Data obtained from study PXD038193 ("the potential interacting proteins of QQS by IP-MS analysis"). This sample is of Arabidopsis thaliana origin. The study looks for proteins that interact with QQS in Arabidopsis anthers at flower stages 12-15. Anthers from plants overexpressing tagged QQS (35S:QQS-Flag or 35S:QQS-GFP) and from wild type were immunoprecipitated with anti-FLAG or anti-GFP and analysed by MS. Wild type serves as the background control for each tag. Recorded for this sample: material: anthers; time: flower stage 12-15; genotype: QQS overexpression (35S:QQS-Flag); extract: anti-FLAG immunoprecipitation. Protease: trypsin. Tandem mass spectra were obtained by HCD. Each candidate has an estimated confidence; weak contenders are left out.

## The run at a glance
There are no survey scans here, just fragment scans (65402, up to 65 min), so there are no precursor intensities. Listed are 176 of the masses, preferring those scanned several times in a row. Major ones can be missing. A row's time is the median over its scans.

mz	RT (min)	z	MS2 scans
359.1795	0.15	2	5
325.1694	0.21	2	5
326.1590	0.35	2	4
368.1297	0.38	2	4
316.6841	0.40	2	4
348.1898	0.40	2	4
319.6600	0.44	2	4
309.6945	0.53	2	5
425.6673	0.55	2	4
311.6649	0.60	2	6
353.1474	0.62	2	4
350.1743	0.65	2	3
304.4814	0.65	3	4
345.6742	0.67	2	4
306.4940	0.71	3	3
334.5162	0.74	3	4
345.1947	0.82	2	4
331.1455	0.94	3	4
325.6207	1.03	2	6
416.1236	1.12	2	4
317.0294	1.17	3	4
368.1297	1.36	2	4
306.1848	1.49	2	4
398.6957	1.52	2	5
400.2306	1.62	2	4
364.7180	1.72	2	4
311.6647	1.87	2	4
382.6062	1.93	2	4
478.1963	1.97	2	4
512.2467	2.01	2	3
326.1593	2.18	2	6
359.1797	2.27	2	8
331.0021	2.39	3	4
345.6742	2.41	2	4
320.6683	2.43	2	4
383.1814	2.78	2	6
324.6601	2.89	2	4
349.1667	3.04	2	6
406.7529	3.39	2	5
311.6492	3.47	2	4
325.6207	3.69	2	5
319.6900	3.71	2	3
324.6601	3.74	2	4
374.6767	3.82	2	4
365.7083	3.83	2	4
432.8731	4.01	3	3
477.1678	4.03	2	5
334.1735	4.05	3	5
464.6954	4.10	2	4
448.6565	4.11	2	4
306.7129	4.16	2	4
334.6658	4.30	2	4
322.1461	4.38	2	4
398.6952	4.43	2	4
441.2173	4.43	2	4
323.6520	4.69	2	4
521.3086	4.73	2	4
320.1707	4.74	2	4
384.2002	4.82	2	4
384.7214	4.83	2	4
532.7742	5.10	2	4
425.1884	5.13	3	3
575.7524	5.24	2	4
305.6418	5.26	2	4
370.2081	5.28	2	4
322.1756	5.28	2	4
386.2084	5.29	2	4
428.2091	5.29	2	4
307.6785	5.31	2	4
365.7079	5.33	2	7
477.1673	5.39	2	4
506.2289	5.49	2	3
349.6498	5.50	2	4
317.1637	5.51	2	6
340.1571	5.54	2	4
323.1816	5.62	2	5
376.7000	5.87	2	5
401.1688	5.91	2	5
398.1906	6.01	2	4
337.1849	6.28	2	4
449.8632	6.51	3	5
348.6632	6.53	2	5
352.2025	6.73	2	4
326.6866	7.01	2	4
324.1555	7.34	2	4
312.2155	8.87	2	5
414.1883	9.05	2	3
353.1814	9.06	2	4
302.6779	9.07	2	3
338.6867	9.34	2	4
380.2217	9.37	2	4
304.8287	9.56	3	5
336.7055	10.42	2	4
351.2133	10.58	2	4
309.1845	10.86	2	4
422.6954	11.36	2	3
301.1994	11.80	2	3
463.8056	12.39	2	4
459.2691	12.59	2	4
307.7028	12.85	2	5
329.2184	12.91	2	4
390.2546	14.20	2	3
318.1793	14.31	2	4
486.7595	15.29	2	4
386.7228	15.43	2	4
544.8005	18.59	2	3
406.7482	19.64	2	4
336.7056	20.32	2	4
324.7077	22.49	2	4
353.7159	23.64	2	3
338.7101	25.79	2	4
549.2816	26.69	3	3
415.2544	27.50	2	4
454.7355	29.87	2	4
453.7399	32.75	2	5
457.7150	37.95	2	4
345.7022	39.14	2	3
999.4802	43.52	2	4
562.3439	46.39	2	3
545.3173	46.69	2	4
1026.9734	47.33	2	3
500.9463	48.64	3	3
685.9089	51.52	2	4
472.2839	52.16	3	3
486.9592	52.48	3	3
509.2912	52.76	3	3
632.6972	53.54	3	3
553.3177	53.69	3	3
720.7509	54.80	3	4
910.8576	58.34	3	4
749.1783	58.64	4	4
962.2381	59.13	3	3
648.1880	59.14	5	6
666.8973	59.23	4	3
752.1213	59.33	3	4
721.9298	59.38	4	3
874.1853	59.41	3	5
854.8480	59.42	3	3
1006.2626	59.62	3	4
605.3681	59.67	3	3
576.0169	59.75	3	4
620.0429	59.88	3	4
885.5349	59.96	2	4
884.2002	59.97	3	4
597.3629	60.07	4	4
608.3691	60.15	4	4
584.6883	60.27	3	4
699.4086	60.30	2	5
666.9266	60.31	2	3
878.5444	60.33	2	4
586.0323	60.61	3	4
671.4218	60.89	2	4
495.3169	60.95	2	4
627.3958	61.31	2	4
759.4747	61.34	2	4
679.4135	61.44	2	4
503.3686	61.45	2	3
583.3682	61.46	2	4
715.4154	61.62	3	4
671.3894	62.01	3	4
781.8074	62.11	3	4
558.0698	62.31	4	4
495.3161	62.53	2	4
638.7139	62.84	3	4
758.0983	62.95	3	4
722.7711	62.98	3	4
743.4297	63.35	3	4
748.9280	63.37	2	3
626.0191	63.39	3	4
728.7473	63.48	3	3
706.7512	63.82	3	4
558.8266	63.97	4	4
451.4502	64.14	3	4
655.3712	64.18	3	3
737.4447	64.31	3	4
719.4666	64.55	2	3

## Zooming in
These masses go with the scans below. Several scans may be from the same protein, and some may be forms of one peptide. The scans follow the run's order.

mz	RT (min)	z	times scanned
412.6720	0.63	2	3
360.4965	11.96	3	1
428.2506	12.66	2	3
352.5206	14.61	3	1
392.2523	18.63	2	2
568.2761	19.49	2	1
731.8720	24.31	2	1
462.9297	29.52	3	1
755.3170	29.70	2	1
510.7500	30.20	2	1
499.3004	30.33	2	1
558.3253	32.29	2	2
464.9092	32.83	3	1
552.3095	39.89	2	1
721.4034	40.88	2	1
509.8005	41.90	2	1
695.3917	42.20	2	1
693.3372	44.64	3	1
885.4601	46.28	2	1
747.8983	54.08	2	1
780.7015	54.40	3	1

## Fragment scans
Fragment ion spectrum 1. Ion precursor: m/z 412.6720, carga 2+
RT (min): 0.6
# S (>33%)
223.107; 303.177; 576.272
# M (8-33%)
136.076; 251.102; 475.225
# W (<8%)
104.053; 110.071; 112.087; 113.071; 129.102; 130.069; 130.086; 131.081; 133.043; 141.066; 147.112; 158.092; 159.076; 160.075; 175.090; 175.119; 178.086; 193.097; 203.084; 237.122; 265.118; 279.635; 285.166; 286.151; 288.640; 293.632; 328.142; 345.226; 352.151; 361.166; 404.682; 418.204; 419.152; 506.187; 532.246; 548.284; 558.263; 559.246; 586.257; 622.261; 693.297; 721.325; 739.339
Peptide matches:
- MASEC[Carbamidomethyl]AR	90%
From: T-complex protein 1 subunit beta (CCT2, Q940P8)
Fragment assignments: 104.053 Imm-M, 112.087 Imm-R-NH3, 133.043 Imm-C(cam), 158.092 y1-NH3, 175.090 a2, 175.119 y1, 203.084 b2, 622.261 y5, 693.297 y6

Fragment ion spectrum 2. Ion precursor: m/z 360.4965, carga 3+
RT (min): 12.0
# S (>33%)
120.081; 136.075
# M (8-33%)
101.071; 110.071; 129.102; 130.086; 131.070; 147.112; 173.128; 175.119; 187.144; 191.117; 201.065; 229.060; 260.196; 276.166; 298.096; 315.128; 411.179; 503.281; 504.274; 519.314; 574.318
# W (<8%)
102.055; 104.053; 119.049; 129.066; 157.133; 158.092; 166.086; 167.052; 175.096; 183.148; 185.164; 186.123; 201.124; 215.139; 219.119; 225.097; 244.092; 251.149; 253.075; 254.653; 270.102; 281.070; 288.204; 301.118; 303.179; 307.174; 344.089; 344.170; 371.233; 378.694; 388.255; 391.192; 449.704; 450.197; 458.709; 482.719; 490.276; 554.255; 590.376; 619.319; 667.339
Peptide matches:
- YC[Carbamidomethyl]HEMALR	99%
From: tRNA (guanine(26)-N(2))-dimethyltransferase 1 (At5g15810, Q9LFU5) (or a close relative)
Fragment assignments: 102.055 Imm-E, 104.053 Imm-M, 110.071 Imm-H, 136.075 Imm-Y, 158.092 y1-NH3, 175.119 y1, 288.204 y2, 378.694 y6++, 449.704 y7-H2O++, 450.197 y7-NH3++, 458.709 y7++, 490.276 y4, 619.319 y5

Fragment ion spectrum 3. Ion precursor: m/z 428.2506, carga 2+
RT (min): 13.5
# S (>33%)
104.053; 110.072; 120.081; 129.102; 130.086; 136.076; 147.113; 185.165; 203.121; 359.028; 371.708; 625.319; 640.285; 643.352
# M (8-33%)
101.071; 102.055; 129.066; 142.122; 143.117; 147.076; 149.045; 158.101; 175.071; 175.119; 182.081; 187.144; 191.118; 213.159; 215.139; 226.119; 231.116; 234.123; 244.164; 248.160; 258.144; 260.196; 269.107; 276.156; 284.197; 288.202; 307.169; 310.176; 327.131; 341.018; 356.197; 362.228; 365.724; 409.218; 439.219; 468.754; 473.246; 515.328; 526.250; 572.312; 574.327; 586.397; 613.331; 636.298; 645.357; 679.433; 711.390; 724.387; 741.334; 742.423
Peptide matches:
- LPADQLAK	80%
From: Threonine dehydratase biosynthetic, chloroplastic (OMR1, Q9ZSS6), if the peptide is right
Fragment assignments: 101.071 Imm-Q, 129.102 y1-H2O, 130.086 y1-NH3, 147.113 y1, 371.708 y7++, 645.357 y6
Looks chimeric with: MVVSYEK/2 at m/z 428.22, with 231.116 b2, 276.156 y2, 439.219 y3, 526.250 y4, 625.319 y5, 724.387 y6

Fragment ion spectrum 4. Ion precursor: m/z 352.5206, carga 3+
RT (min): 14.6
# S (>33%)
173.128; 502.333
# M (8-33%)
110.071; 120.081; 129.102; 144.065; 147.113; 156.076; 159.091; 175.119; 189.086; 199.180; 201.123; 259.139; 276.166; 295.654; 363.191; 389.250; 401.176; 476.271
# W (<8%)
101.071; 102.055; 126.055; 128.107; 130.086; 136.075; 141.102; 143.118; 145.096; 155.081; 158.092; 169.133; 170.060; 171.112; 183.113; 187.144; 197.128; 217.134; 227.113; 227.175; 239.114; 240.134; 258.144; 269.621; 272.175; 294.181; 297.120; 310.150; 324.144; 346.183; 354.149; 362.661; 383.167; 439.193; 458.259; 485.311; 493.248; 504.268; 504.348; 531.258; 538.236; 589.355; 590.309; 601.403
Peptide matches:
- THAELDLTR	99%
From: GDP-L-fucose synthase 1 (GER1, O49213)
Fragment assignments: 102.055 Imm-E, 110.071 Imm-H, 158.092 y1-NH3, 175.119 y1, 239.114 b2, 259.139 y2-NH3, 276.166 y2, 310.150 b3, 389.250 y3, 439.193 b4

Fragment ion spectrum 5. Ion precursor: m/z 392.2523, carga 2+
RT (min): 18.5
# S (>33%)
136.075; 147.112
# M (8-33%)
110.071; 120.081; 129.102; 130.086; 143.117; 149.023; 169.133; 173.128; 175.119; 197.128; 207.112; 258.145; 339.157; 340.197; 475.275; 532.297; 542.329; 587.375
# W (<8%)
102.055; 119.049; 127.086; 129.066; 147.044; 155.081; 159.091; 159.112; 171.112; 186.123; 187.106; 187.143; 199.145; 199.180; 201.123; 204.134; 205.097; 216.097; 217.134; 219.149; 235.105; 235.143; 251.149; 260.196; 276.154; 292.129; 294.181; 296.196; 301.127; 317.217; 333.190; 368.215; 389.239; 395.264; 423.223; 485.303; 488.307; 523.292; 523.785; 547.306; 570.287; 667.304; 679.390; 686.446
Peptide matches:
- PVVVLEK	99%
From: Dolichyl-diphosphooligosaccharide--protein glycosyltransferase subunit 1A (OST1A, Q9SFX3)
Fragment assignments: 102.055 Imm-E, 129.102 y1-H2O, 130.086 y1-NH3, 147.112 y1, 169.133 a2, 197.128 b2, 258.145 y2-H2O, 276.154 y2, 296.196 b3, 389.239 y3, 395.264 b4, 488.307 y4, 587.375 y5, 686.446 y6

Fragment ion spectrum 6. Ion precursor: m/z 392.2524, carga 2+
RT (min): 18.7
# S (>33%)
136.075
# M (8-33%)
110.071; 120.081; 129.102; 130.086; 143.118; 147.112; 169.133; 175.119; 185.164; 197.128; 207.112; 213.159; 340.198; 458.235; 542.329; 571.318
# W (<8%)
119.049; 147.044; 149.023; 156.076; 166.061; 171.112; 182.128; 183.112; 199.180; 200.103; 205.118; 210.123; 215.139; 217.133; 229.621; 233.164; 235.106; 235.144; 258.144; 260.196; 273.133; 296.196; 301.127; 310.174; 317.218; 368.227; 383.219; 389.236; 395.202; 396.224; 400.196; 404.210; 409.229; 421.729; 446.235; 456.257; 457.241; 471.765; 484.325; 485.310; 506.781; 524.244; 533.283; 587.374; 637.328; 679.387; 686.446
Same precursor as scan 5 and at about the same time. The peaks in common include that scan's b2, b3, y1, y3, y5 and y6.
Peptide matches:
- PVVVLEK	95%
From: Dolichyl-diphosphooligosaccharide--protein glycosyltransferase subunit 1A (OST1A, Q9SFX3)
Fragment assignments: 129.102 y1-H2O, 130.086 y1-NH3, 147.112 y1, 169.133 a2, 197.128 b2, 258.144 y2-H2O, 296.196 b3, 389.236 y3, 587.374 y5, 686.446 y6

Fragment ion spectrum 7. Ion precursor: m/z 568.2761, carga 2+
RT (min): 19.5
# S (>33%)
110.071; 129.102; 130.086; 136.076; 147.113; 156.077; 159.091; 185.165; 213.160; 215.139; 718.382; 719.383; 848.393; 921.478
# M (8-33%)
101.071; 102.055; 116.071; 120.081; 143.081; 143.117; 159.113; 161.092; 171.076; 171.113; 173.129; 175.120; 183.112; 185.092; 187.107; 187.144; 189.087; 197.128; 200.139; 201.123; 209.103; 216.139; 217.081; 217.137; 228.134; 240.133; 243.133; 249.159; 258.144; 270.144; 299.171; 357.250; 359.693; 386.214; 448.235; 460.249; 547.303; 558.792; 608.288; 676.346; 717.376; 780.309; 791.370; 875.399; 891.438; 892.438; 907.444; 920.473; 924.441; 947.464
Peptide matches:
- STVGDEVLC[Carbamidomethyl]R	99%
From: Threonine dehydratase biosynthetic, chloroplastic (OMR1, Q9ZSS6)
Fragment assignments: 102.055 Imm-E, 161.092 a2, 171.076 b2-H2O, 175.120 y1, 189.087 b2, 270.144 b3-H2O, 448.235 y3, 547.303 y4, 676.346 y5, 791.370 y6, 848.393 y7, 947.464 y8

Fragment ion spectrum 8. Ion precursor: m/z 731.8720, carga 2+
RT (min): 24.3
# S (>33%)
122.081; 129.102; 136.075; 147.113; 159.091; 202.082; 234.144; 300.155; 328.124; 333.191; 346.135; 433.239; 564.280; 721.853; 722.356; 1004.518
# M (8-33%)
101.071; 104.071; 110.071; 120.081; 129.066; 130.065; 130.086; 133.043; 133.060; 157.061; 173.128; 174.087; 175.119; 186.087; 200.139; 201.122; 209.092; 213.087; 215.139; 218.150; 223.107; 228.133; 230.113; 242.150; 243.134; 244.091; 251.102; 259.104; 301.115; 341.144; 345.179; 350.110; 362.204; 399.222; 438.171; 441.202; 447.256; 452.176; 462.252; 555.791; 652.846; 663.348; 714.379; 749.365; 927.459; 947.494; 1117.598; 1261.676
Peptide matches:
- NSGSIGGNLVMAQSK	99%
From: Aldehyde oxidase 4 (AAO4, Q7G191)
Fragment assignments: 101.071 Imm-Q, 129.102 y1-H2O, 130.086 y1-NH3, 147.113 y1, 174.087 a2, 202.082 b2, 228.133 int. IGG, 234.144 y2, 259.104 b3, 328.124 b4-H2O, 345.179 y3-NH3, 346.135 b4, 362.204 y3, 433.239 y4, 564.280 y5, 663.348 y6, 947.494 y9, 1004.518 y10, 1117.598 y11

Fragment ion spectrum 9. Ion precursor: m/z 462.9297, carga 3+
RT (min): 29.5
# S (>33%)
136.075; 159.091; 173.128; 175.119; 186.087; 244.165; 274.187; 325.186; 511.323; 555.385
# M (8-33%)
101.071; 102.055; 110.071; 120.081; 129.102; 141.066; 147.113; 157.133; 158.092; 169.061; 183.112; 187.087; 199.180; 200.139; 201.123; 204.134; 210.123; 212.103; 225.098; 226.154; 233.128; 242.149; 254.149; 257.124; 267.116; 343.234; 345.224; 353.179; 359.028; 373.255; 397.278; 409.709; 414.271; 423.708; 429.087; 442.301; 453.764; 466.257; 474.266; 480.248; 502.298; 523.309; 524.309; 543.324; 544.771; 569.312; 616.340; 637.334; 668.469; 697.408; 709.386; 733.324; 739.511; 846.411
Peptide matches:
- ILSHSVLYEAVR	90%
From: Aldehyde oxidase 4 (AAO4, Q7G191)
Fragment assignments: 102.055 Imm-E, 110.071 Imm-H, 136.075 Imm-Y, 158.092 y1-NH3, 175.119 y1, 199.180 a2, 274.187 y2, 345.224 y3, 474.266 y4, 637.334 y5

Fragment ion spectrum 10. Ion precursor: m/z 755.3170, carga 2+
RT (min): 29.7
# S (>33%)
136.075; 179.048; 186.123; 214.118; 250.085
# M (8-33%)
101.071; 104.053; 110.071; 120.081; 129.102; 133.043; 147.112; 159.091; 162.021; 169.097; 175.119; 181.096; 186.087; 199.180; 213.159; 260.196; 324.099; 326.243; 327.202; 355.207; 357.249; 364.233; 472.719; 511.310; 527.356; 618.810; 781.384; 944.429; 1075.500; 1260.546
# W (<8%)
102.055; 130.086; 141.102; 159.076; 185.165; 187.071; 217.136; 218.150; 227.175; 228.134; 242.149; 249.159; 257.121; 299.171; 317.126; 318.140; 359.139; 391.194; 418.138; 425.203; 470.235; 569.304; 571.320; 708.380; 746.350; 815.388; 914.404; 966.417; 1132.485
Peptide matches:
- LIHFSGC[Carbamidomethyl]EMGQAC[Carbamidomethyl]	99%
From: T-complex protein 1 subunit beta (CCT2, Q940P8)
Fragment assignments: 101.071 Imm-Q, 102.055 Imm-E, 104.053 Imm-M, 110.071 Imm-H, 120.081 Imm-F, 133.043 Imm-C(cam), 179.048 y1, 199.180 a2, 227.175 b2, 250.085 y2, 317.126 int. MGQ, 364.233 b3, 418.138 y4-NH3, 472.719 b8++, 815.388 b7, 944.429 b8, 1132.485 b10, 1260.546 b11

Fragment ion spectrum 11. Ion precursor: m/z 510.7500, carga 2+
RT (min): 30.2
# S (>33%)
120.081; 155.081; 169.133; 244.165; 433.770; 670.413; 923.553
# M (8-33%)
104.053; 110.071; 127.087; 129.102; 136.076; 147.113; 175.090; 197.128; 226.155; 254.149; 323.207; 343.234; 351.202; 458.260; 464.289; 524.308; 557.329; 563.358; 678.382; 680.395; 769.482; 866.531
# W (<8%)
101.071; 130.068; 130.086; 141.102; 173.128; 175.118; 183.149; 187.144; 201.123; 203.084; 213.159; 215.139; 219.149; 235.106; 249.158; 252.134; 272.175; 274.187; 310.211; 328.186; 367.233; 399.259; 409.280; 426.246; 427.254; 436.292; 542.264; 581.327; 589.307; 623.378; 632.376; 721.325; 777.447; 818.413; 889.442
Peptide matches:
- MAYITMYK	70%
From: Ubiquitin carboxyl-terminal hydrolase 6 (UBP6, Q949Y0), if the peptide is right
Fragment assignments: 104.053 Imm-M, 129.102 y1-H2O, 130.086 y1-NH3, 136.076 Imm-Y, 147.113 y1, 175.090 a2, 203.084 b2, 542.264 y4, 818.413 y6, 889.442 y7

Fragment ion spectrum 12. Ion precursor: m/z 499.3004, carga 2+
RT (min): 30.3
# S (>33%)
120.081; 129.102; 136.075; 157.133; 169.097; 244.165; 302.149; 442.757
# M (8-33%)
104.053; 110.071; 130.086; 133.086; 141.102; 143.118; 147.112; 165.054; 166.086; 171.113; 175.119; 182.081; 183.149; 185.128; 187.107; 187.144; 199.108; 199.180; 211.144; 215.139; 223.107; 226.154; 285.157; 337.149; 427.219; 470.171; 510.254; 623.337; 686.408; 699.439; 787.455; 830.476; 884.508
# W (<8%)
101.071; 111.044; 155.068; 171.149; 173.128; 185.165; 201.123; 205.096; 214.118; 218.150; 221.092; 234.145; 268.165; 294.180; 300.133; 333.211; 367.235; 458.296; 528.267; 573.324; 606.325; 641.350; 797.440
Peptide matches:
- IPTIDTIPK	99%
From: Aldehyde oxidase 4 (AAO4, Q7G191)
Fragment assignments: 129.102 y1-H2O, 130.086 y1-NH3, 147.112 y1, 183.149 a2, 211.144 b2, 226.154 y2-H2O, 244.165 y2, 294.180 b3-H2O, 427.219 int. PTID, 442.757 y8++, 458.296 y4, 528.267 int. PTIDT, 573.324 y5, 623.337 b6-H2O, 641.350 b6, 686.408 y6, 787.455 y7, 884.508 y8

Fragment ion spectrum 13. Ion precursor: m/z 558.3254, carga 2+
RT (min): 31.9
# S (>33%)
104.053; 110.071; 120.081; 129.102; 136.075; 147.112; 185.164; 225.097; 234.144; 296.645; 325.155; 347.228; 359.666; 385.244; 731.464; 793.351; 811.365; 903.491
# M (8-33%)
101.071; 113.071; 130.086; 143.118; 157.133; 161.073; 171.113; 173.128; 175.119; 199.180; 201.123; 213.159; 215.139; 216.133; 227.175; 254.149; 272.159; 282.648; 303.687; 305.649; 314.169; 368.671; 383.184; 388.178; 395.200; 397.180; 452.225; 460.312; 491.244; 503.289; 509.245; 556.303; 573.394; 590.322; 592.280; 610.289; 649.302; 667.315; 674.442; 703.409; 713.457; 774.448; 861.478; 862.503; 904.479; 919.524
Peptide matches:
- VLEALSASGLR	90%
From: tRNA (guanine(26)-N(2))-dimethyltransferase 1 (At5g15810, Q9LFU5) (or a close relative)
Fragment assignments: 175.119 y1, 185.164 a2, 213.159 b2, 503.289 y5, 590.322 y6, 703.409 y7, 774.448 y8, 903.491 y9

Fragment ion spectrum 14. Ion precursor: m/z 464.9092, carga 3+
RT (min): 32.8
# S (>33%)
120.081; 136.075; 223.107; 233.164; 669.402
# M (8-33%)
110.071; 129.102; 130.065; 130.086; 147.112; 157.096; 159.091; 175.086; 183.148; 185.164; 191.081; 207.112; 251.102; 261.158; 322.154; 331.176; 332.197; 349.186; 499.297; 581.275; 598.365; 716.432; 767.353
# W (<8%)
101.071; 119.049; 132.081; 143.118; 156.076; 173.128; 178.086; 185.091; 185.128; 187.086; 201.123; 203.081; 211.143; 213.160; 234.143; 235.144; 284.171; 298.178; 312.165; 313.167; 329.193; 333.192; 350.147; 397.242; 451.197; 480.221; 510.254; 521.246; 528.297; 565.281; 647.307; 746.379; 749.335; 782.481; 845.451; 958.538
Peptide matches:
- SYSPIVVHFESK	99%
From: Dolichyl-diphosphooligosaccharide--protein glycosyltransferase subunit 1A (OST1A, Q9SFX3)
Fragment assignments: 110.071 Imm-H, 120.081 Imm-F, 129.102 y1-H2O, 130.086 y1-NH3, 136.075 Imm-Y, 147.112 y1, 223.107 a2, 234.143 y2, 251.102 b2, 298.178 int. SPI, 397.242 int. SPIV, 510.254 y4, 528.297 y9++, 647.307 y5, 746.379 y6, 845.451 y7, 958.538 y8

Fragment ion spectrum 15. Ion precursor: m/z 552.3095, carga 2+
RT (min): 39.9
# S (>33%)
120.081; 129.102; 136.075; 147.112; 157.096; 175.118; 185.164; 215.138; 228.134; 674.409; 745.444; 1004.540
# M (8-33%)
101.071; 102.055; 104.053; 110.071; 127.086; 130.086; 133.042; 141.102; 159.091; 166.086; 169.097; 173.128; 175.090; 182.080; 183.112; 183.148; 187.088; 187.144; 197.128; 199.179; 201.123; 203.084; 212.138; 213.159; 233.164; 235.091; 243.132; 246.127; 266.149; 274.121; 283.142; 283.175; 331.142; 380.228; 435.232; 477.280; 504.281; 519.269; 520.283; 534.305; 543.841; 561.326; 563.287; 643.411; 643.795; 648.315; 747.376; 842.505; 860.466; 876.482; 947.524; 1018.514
Peptide matches:
- VGAMAISDLVK	99%
From: T-complex protein 1 subunit beta (CCT2, Q940P8)
Fragment assignments: 104.053 Imm-M, 129.102 a2, 130.086 y1-NH3, 147.112 y1, 157.096 b2, 228.134 b3, 274.121 int. AMA, 331.142 int. GAMA, 561.326 y5, 674.409 y6, 745.444 y7, 876.482 y8, 947.524 y9, 1004.540 y10

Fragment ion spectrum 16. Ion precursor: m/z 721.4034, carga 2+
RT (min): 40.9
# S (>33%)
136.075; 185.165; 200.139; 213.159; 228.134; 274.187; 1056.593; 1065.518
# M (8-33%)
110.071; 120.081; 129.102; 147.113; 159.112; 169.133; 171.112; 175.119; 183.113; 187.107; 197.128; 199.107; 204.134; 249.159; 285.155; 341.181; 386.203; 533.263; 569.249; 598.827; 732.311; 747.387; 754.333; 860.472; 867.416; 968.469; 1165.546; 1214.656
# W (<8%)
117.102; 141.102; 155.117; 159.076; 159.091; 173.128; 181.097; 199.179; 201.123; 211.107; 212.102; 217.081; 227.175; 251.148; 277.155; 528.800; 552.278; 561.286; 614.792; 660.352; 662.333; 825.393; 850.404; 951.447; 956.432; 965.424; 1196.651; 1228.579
Peptide matches:
- NIGTPVLSVEDAVK	90%
From: Aldehyde oxidase 4 (AAO4, Q7G191)
Fragment assignments: 129.102 y1-H2O, 147.113 y1, 200.139 a2, 211.107 b2-NH3, 228.134 b2, 285.155 b3, 386.203 b4, 528.800 y10++, 561.286 y5, 598.827 y12-H2O++, 660.352 y6, 747.387 y7, 860.472 y8, 1056.593 y10, 1196.651 y12-H2O, 1214.656 y12

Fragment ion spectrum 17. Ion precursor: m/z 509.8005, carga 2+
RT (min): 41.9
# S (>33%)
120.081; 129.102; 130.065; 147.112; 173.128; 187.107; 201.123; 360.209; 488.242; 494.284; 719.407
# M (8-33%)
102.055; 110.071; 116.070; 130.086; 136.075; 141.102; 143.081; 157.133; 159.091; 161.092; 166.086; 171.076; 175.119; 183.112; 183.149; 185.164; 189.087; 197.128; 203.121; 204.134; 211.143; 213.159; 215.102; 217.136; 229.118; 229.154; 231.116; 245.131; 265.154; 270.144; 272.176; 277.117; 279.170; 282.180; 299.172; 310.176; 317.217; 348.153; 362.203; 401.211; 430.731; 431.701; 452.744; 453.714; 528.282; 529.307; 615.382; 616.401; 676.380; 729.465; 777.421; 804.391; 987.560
Peptide matches:
- LSVPLFTGGK	99%
From: Calmodulin-binding protein 60 C (CBP60C, C0SV51)
Fragment assignments: 120.081 Imm-F, 129.102 y1-H2O, 130.086 y1-NH3, 147.112 y1, 173.128 a2, 183.112 b2-H2O, 187.107 y2-NH3, 201.123 b2, 204.134 y2, 282.180 b3-H2O, 360.209 y7++, 362.203 y4, 719.407 y7

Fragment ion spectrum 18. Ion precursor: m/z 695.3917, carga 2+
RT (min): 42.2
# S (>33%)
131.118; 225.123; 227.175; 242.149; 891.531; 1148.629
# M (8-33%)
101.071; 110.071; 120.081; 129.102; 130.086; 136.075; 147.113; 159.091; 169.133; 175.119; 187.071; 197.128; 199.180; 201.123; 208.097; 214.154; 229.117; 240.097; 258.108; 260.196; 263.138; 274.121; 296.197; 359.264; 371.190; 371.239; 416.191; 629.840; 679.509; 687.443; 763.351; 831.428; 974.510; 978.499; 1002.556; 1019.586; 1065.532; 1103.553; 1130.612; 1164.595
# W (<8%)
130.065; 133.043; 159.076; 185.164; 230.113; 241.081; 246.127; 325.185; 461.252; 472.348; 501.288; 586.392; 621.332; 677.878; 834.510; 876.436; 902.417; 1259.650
Peptide matches:
- LQEQGFTNLVLK	99%
From: GDP-L-fucose synthase 1 (GER1, O49213)
Fragment assignments: 101.071 Imm-Q, 120.081 Imm-F, 129.102 y1-H2O, 130.086 y1-NH3, 147.113 y1, 214.154 a2, 225.123 b2-NH3, 230.113 int. QE-CO, 240.097 int. QE-H2O, 242.149 b2, 258.108 int. QE, 260.196 y2, 359.264 y3, 371.190 b3, 472.348 y4, 501.288 y9-H2O++, 586.392 y5, 629.840 y11-H2O++, 687.443 y6, 834.510 y7, 891.531 y8, 1002.556 y9-NH3, 1019.586 y9, 1130.612 y10-H2O, 1148.629 y10, 1259.650 y11-NH3

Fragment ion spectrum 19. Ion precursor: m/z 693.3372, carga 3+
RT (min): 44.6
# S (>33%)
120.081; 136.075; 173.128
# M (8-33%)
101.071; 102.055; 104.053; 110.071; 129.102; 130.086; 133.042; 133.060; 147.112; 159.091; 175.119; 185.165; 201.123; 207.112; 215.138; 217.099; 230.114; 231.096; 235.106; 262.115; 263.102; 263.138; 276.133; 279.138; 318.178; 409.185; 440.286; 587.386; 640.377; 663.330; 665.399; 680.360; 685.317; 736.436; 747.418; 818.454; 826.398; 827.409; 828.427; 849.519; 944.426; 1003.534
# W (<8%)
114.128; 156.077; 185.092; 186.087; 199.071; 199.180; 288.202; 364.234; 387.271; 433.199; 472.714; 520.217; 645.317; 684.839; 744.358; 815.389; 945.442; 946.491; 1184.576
Against scan 10, the neutral mass is about 568.37 Da heavier. Recurring here: scan 10's b3, b7, b8 and b8++. Shifted by that mass: that scan's y1 to 747.418 (y6 here), y2 to 818.454 (y7 here).
Peptide matches:
- LIHFSGC[Carbamidomethyl]EMGQAC[Carbamidomethyl]SIVLR	99%
From: T-complex protein 1 subunit beta (CCT2, Q940P8)
Fragment assignments: 101.071 Imm-Q, 102.055 Imm-E, 104.053 Imm-M, 110.071 Imm-H, 120.081 Imm-F, 133.042 Imm-C(cam), 175.119 y1, 199.180 a2, 288.202 y2, 364.234 b3, 387.271 y3, 472.714 b8++, 587.386 y5, 747.418 y6, 815.389 b7, 818.454 y7, 944.426 b8, 1003.534 y9

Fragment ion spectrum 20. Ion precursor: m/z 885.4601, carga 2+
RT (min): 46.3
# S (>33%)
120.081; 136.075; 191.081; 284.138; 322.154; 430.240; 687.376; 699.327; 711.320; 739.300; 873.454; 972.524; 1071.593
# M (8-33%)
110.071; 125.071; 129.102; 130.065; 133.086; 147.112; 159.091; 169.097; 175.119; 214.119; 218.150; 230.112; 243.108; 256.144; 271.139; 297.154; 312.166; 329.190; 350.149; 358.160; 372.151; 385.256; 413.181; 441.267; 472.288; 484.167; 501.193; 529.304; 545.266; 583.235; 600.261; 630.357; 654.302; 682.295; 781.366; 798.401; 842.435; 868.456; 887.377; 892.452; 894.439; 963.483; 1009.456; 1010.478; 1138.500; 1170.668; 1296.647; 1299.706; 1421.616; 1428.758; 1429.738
Peptide matches:
- VNGAEEVVVWGTGSPLR	99%
From: GDP-L-fucose synthase 1 (GER1, O49213)
Fragment assignments: 159.091 Imm-W, 175.119 y1, 214.119 b2, 243.108 int. NGA, 271.139 b3, 358.160 int. EEV, 372.151 int. NGAE, 385.256 y3, 472.288 y4, 529.304 y5, 583.235 b6-NH3, 600.261 b6, 630.357 y6, 682.295 b7-NH3, 687.376 y7, 699.327 b7, 781.366 b8-NH3, 798.401 b8, 873.454 y8, 972.524 y9, 1071.593 y10, 1170.668 y11, 1299.706 y12, 1428.758 y13

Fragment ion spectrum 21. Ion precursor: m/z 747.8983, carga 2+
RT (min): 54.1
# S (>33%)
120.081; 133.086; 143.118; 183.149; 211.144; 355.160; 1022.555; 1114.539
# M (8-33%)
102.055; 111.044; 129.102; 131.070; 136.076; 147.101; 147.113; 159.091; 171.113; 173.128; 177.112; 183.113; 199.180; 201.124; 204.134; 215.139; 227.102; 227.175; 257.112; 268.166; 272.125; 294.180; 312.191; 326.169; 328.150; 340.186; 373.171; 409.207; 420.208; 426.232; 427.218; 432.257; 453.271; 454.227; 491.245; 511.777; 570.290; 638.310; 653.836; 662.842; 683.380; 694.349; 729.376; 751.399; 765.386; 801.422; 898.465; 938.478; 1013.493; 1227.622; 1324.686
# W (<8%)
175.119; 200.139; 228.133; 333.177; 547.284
Peptide matches:
- GLPLTDFLFASEGK	99%
From: Dolichyl-diphosphooligosaccharide--protein glycosyltransferase subunit 1A (OST1A, Q9SFX3)
Fragment assignments: 102.055 Imm-E, 120.081 Imm-F, 129.102 y1-H2O, 143.118 a2, 147.113 y1, 171.113 b2, 204.134 y2, 268.166 b3, 294.180 int. PLT-H2O, 312.191 int. PLT, 333.177 y3, 420.208 y4, 427.218 int. PLTD, 491.245 y5, 638.310 y6, 653.836 y12-H2O++, 662.842 y12++, 751.399 y7, 898.465 y8, 1013.493 y9, 1114.539 y10, 1227.622 y11, 1324.686 y12

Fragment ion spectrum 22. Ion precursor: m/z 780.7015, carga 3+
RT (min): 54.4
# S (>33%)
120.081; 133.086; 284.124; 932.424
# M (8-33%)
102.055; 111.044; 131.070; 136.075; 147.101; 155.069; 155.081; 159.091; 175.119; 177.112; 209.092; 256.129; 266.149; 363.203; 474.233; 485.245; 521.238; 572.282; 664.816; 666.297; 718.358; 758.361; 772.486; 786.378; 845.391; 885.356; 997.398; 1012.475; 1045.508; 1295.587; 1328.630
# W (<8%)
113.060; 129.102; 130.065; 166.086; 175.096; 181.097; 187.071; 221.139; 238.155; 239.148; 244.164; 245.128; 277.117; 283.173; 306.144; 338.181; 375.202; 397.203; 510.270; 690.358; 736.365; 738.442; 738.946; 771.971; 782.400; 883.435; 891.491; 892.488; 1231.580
Peptide matches:
- EPPPAPFFEPGELSSWSFYR	99%
From: Aquaporin PIP1-3 (PIP1-3, Q08733)
Fragment assignments: 102.055 a1, 120.081 Imm-F, 136.075 Imm-Y, 155.081 int. PG, 159.091 Imm-W, 175.119 y1, 187.071 int. GE, 209.092 b2-H2O, 245.128 int. PF, 266.149 int. PPA, 277.117 int. FE, 284.124 int. EPG, 306.144 b3-H2O, 338.181 y2, 363.203 int. PPPA, 474.233 b5-H2O, 485.245 y3, 510.270 int. PPAPF, 521.238 int. PFFE, 572.282 y4, 664.816 y11++, 718.358 b7-H2O, 736.365 b7, 758.361 y5, 845.391 y6, 883.435 b8, 932.424 y7, 1012.475 b9, 1045.508 y8, 1231.580 y10, 1295.587 b12, 1328.630 y11

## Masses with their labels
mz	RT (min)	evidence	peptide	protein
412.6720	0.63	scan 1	MASEC[Carbamidomethyl]AR	CCT2
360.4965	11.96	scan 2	YC[Carbamidomethyl]HEMALR	At5g15810 (or a close relative)
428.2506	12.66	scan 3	LPADQLAK (uncertain)	OMR1, if the peptide is right
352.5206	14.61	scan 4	THAELDLTR	GER1
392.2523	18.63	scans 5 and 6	PVVVLEK	OST1A
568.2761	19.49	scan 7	STVGDEVLC[Carbamidomethyl]R	OMR1
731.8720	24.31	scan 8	NSGSIGGNLVMAQSK	AAO4
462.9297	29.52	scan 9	ILSHSVLYEAVR	AAO4
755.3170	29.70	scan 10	LIHFSGC[Carbamidomethyl]EMGQAC[Carbamidomethyl]	CCT2
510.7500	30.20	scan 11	MAYITMYK (uncertain)	UBP6, if the peptide is right
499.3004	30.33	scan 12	IPTIDTIPK	AAO4
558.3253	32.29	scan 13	VLEALSASGLR	At5g15810 (or a close relative)
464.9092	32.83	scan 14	SYSPIVVHFESK	OST1A
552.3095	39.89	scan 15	VGAMAISDLVK	CCT2
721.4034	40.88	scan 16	NIGTPVLSVEDAVK	AAO4
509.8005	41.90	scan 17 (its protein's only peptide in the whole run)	LSVPLFTGGK	CBP60C (rests on one peptide)
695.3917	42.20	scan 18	LQEQGFTNLVLK	GER1
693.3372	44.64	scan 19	LIHFSGC[Carbamidomethyl]EMGQAC[Carbamidomethyl]SIVLR	CCT2
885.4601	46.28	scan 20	VNGAEEVVVWGTGSPLR	GER1
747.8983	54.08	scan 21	GLPLTDFLFASEGK	OST1A
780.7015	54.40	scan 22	EPPPAPFFEPGELSSWSFYR	PIP1-3

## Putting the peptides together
- Scans 1, 10, 15 and 19: 4 peptides of T-complex protein 1 subunit beta (CCT2, Q940P8). These scans cover residues 25-35, 127-133 and 354-371 of its 527 residues.
- Scans 2 and 13: 2 peptides of tRNA (guanine(26)-N(2))-dimethyltransferase 1 (At5g15810, Q9LFU5). These scans cover residues 124-134 and 253-260 of its 593 residues. Each could also come from a close relative.
- Scans 4, 18 and 20: 3 peptides of GDP-L-fucose synthase 1 (GER1, O49213). These scans cover residues 36-56 and 206-222 of its 323 residues.
- Scans 5, 6, 14 and 21: 3 peptides of Dolichyl-diphosphooligosaccharide--protein glycosyltransferase subunit 1A (OST1A, Q9SFX3). These scans cover residues 209-220, 335-348 and 405-411 of its 614 residues.
- Scans 8, 9, 12 and 16: 4 peptides of Aldehyde oxidase 4 (AAO4, Q7G191). These scans cover residues 339-353, 482-493, 691-704 and 1233-1241 of its 1337 residues.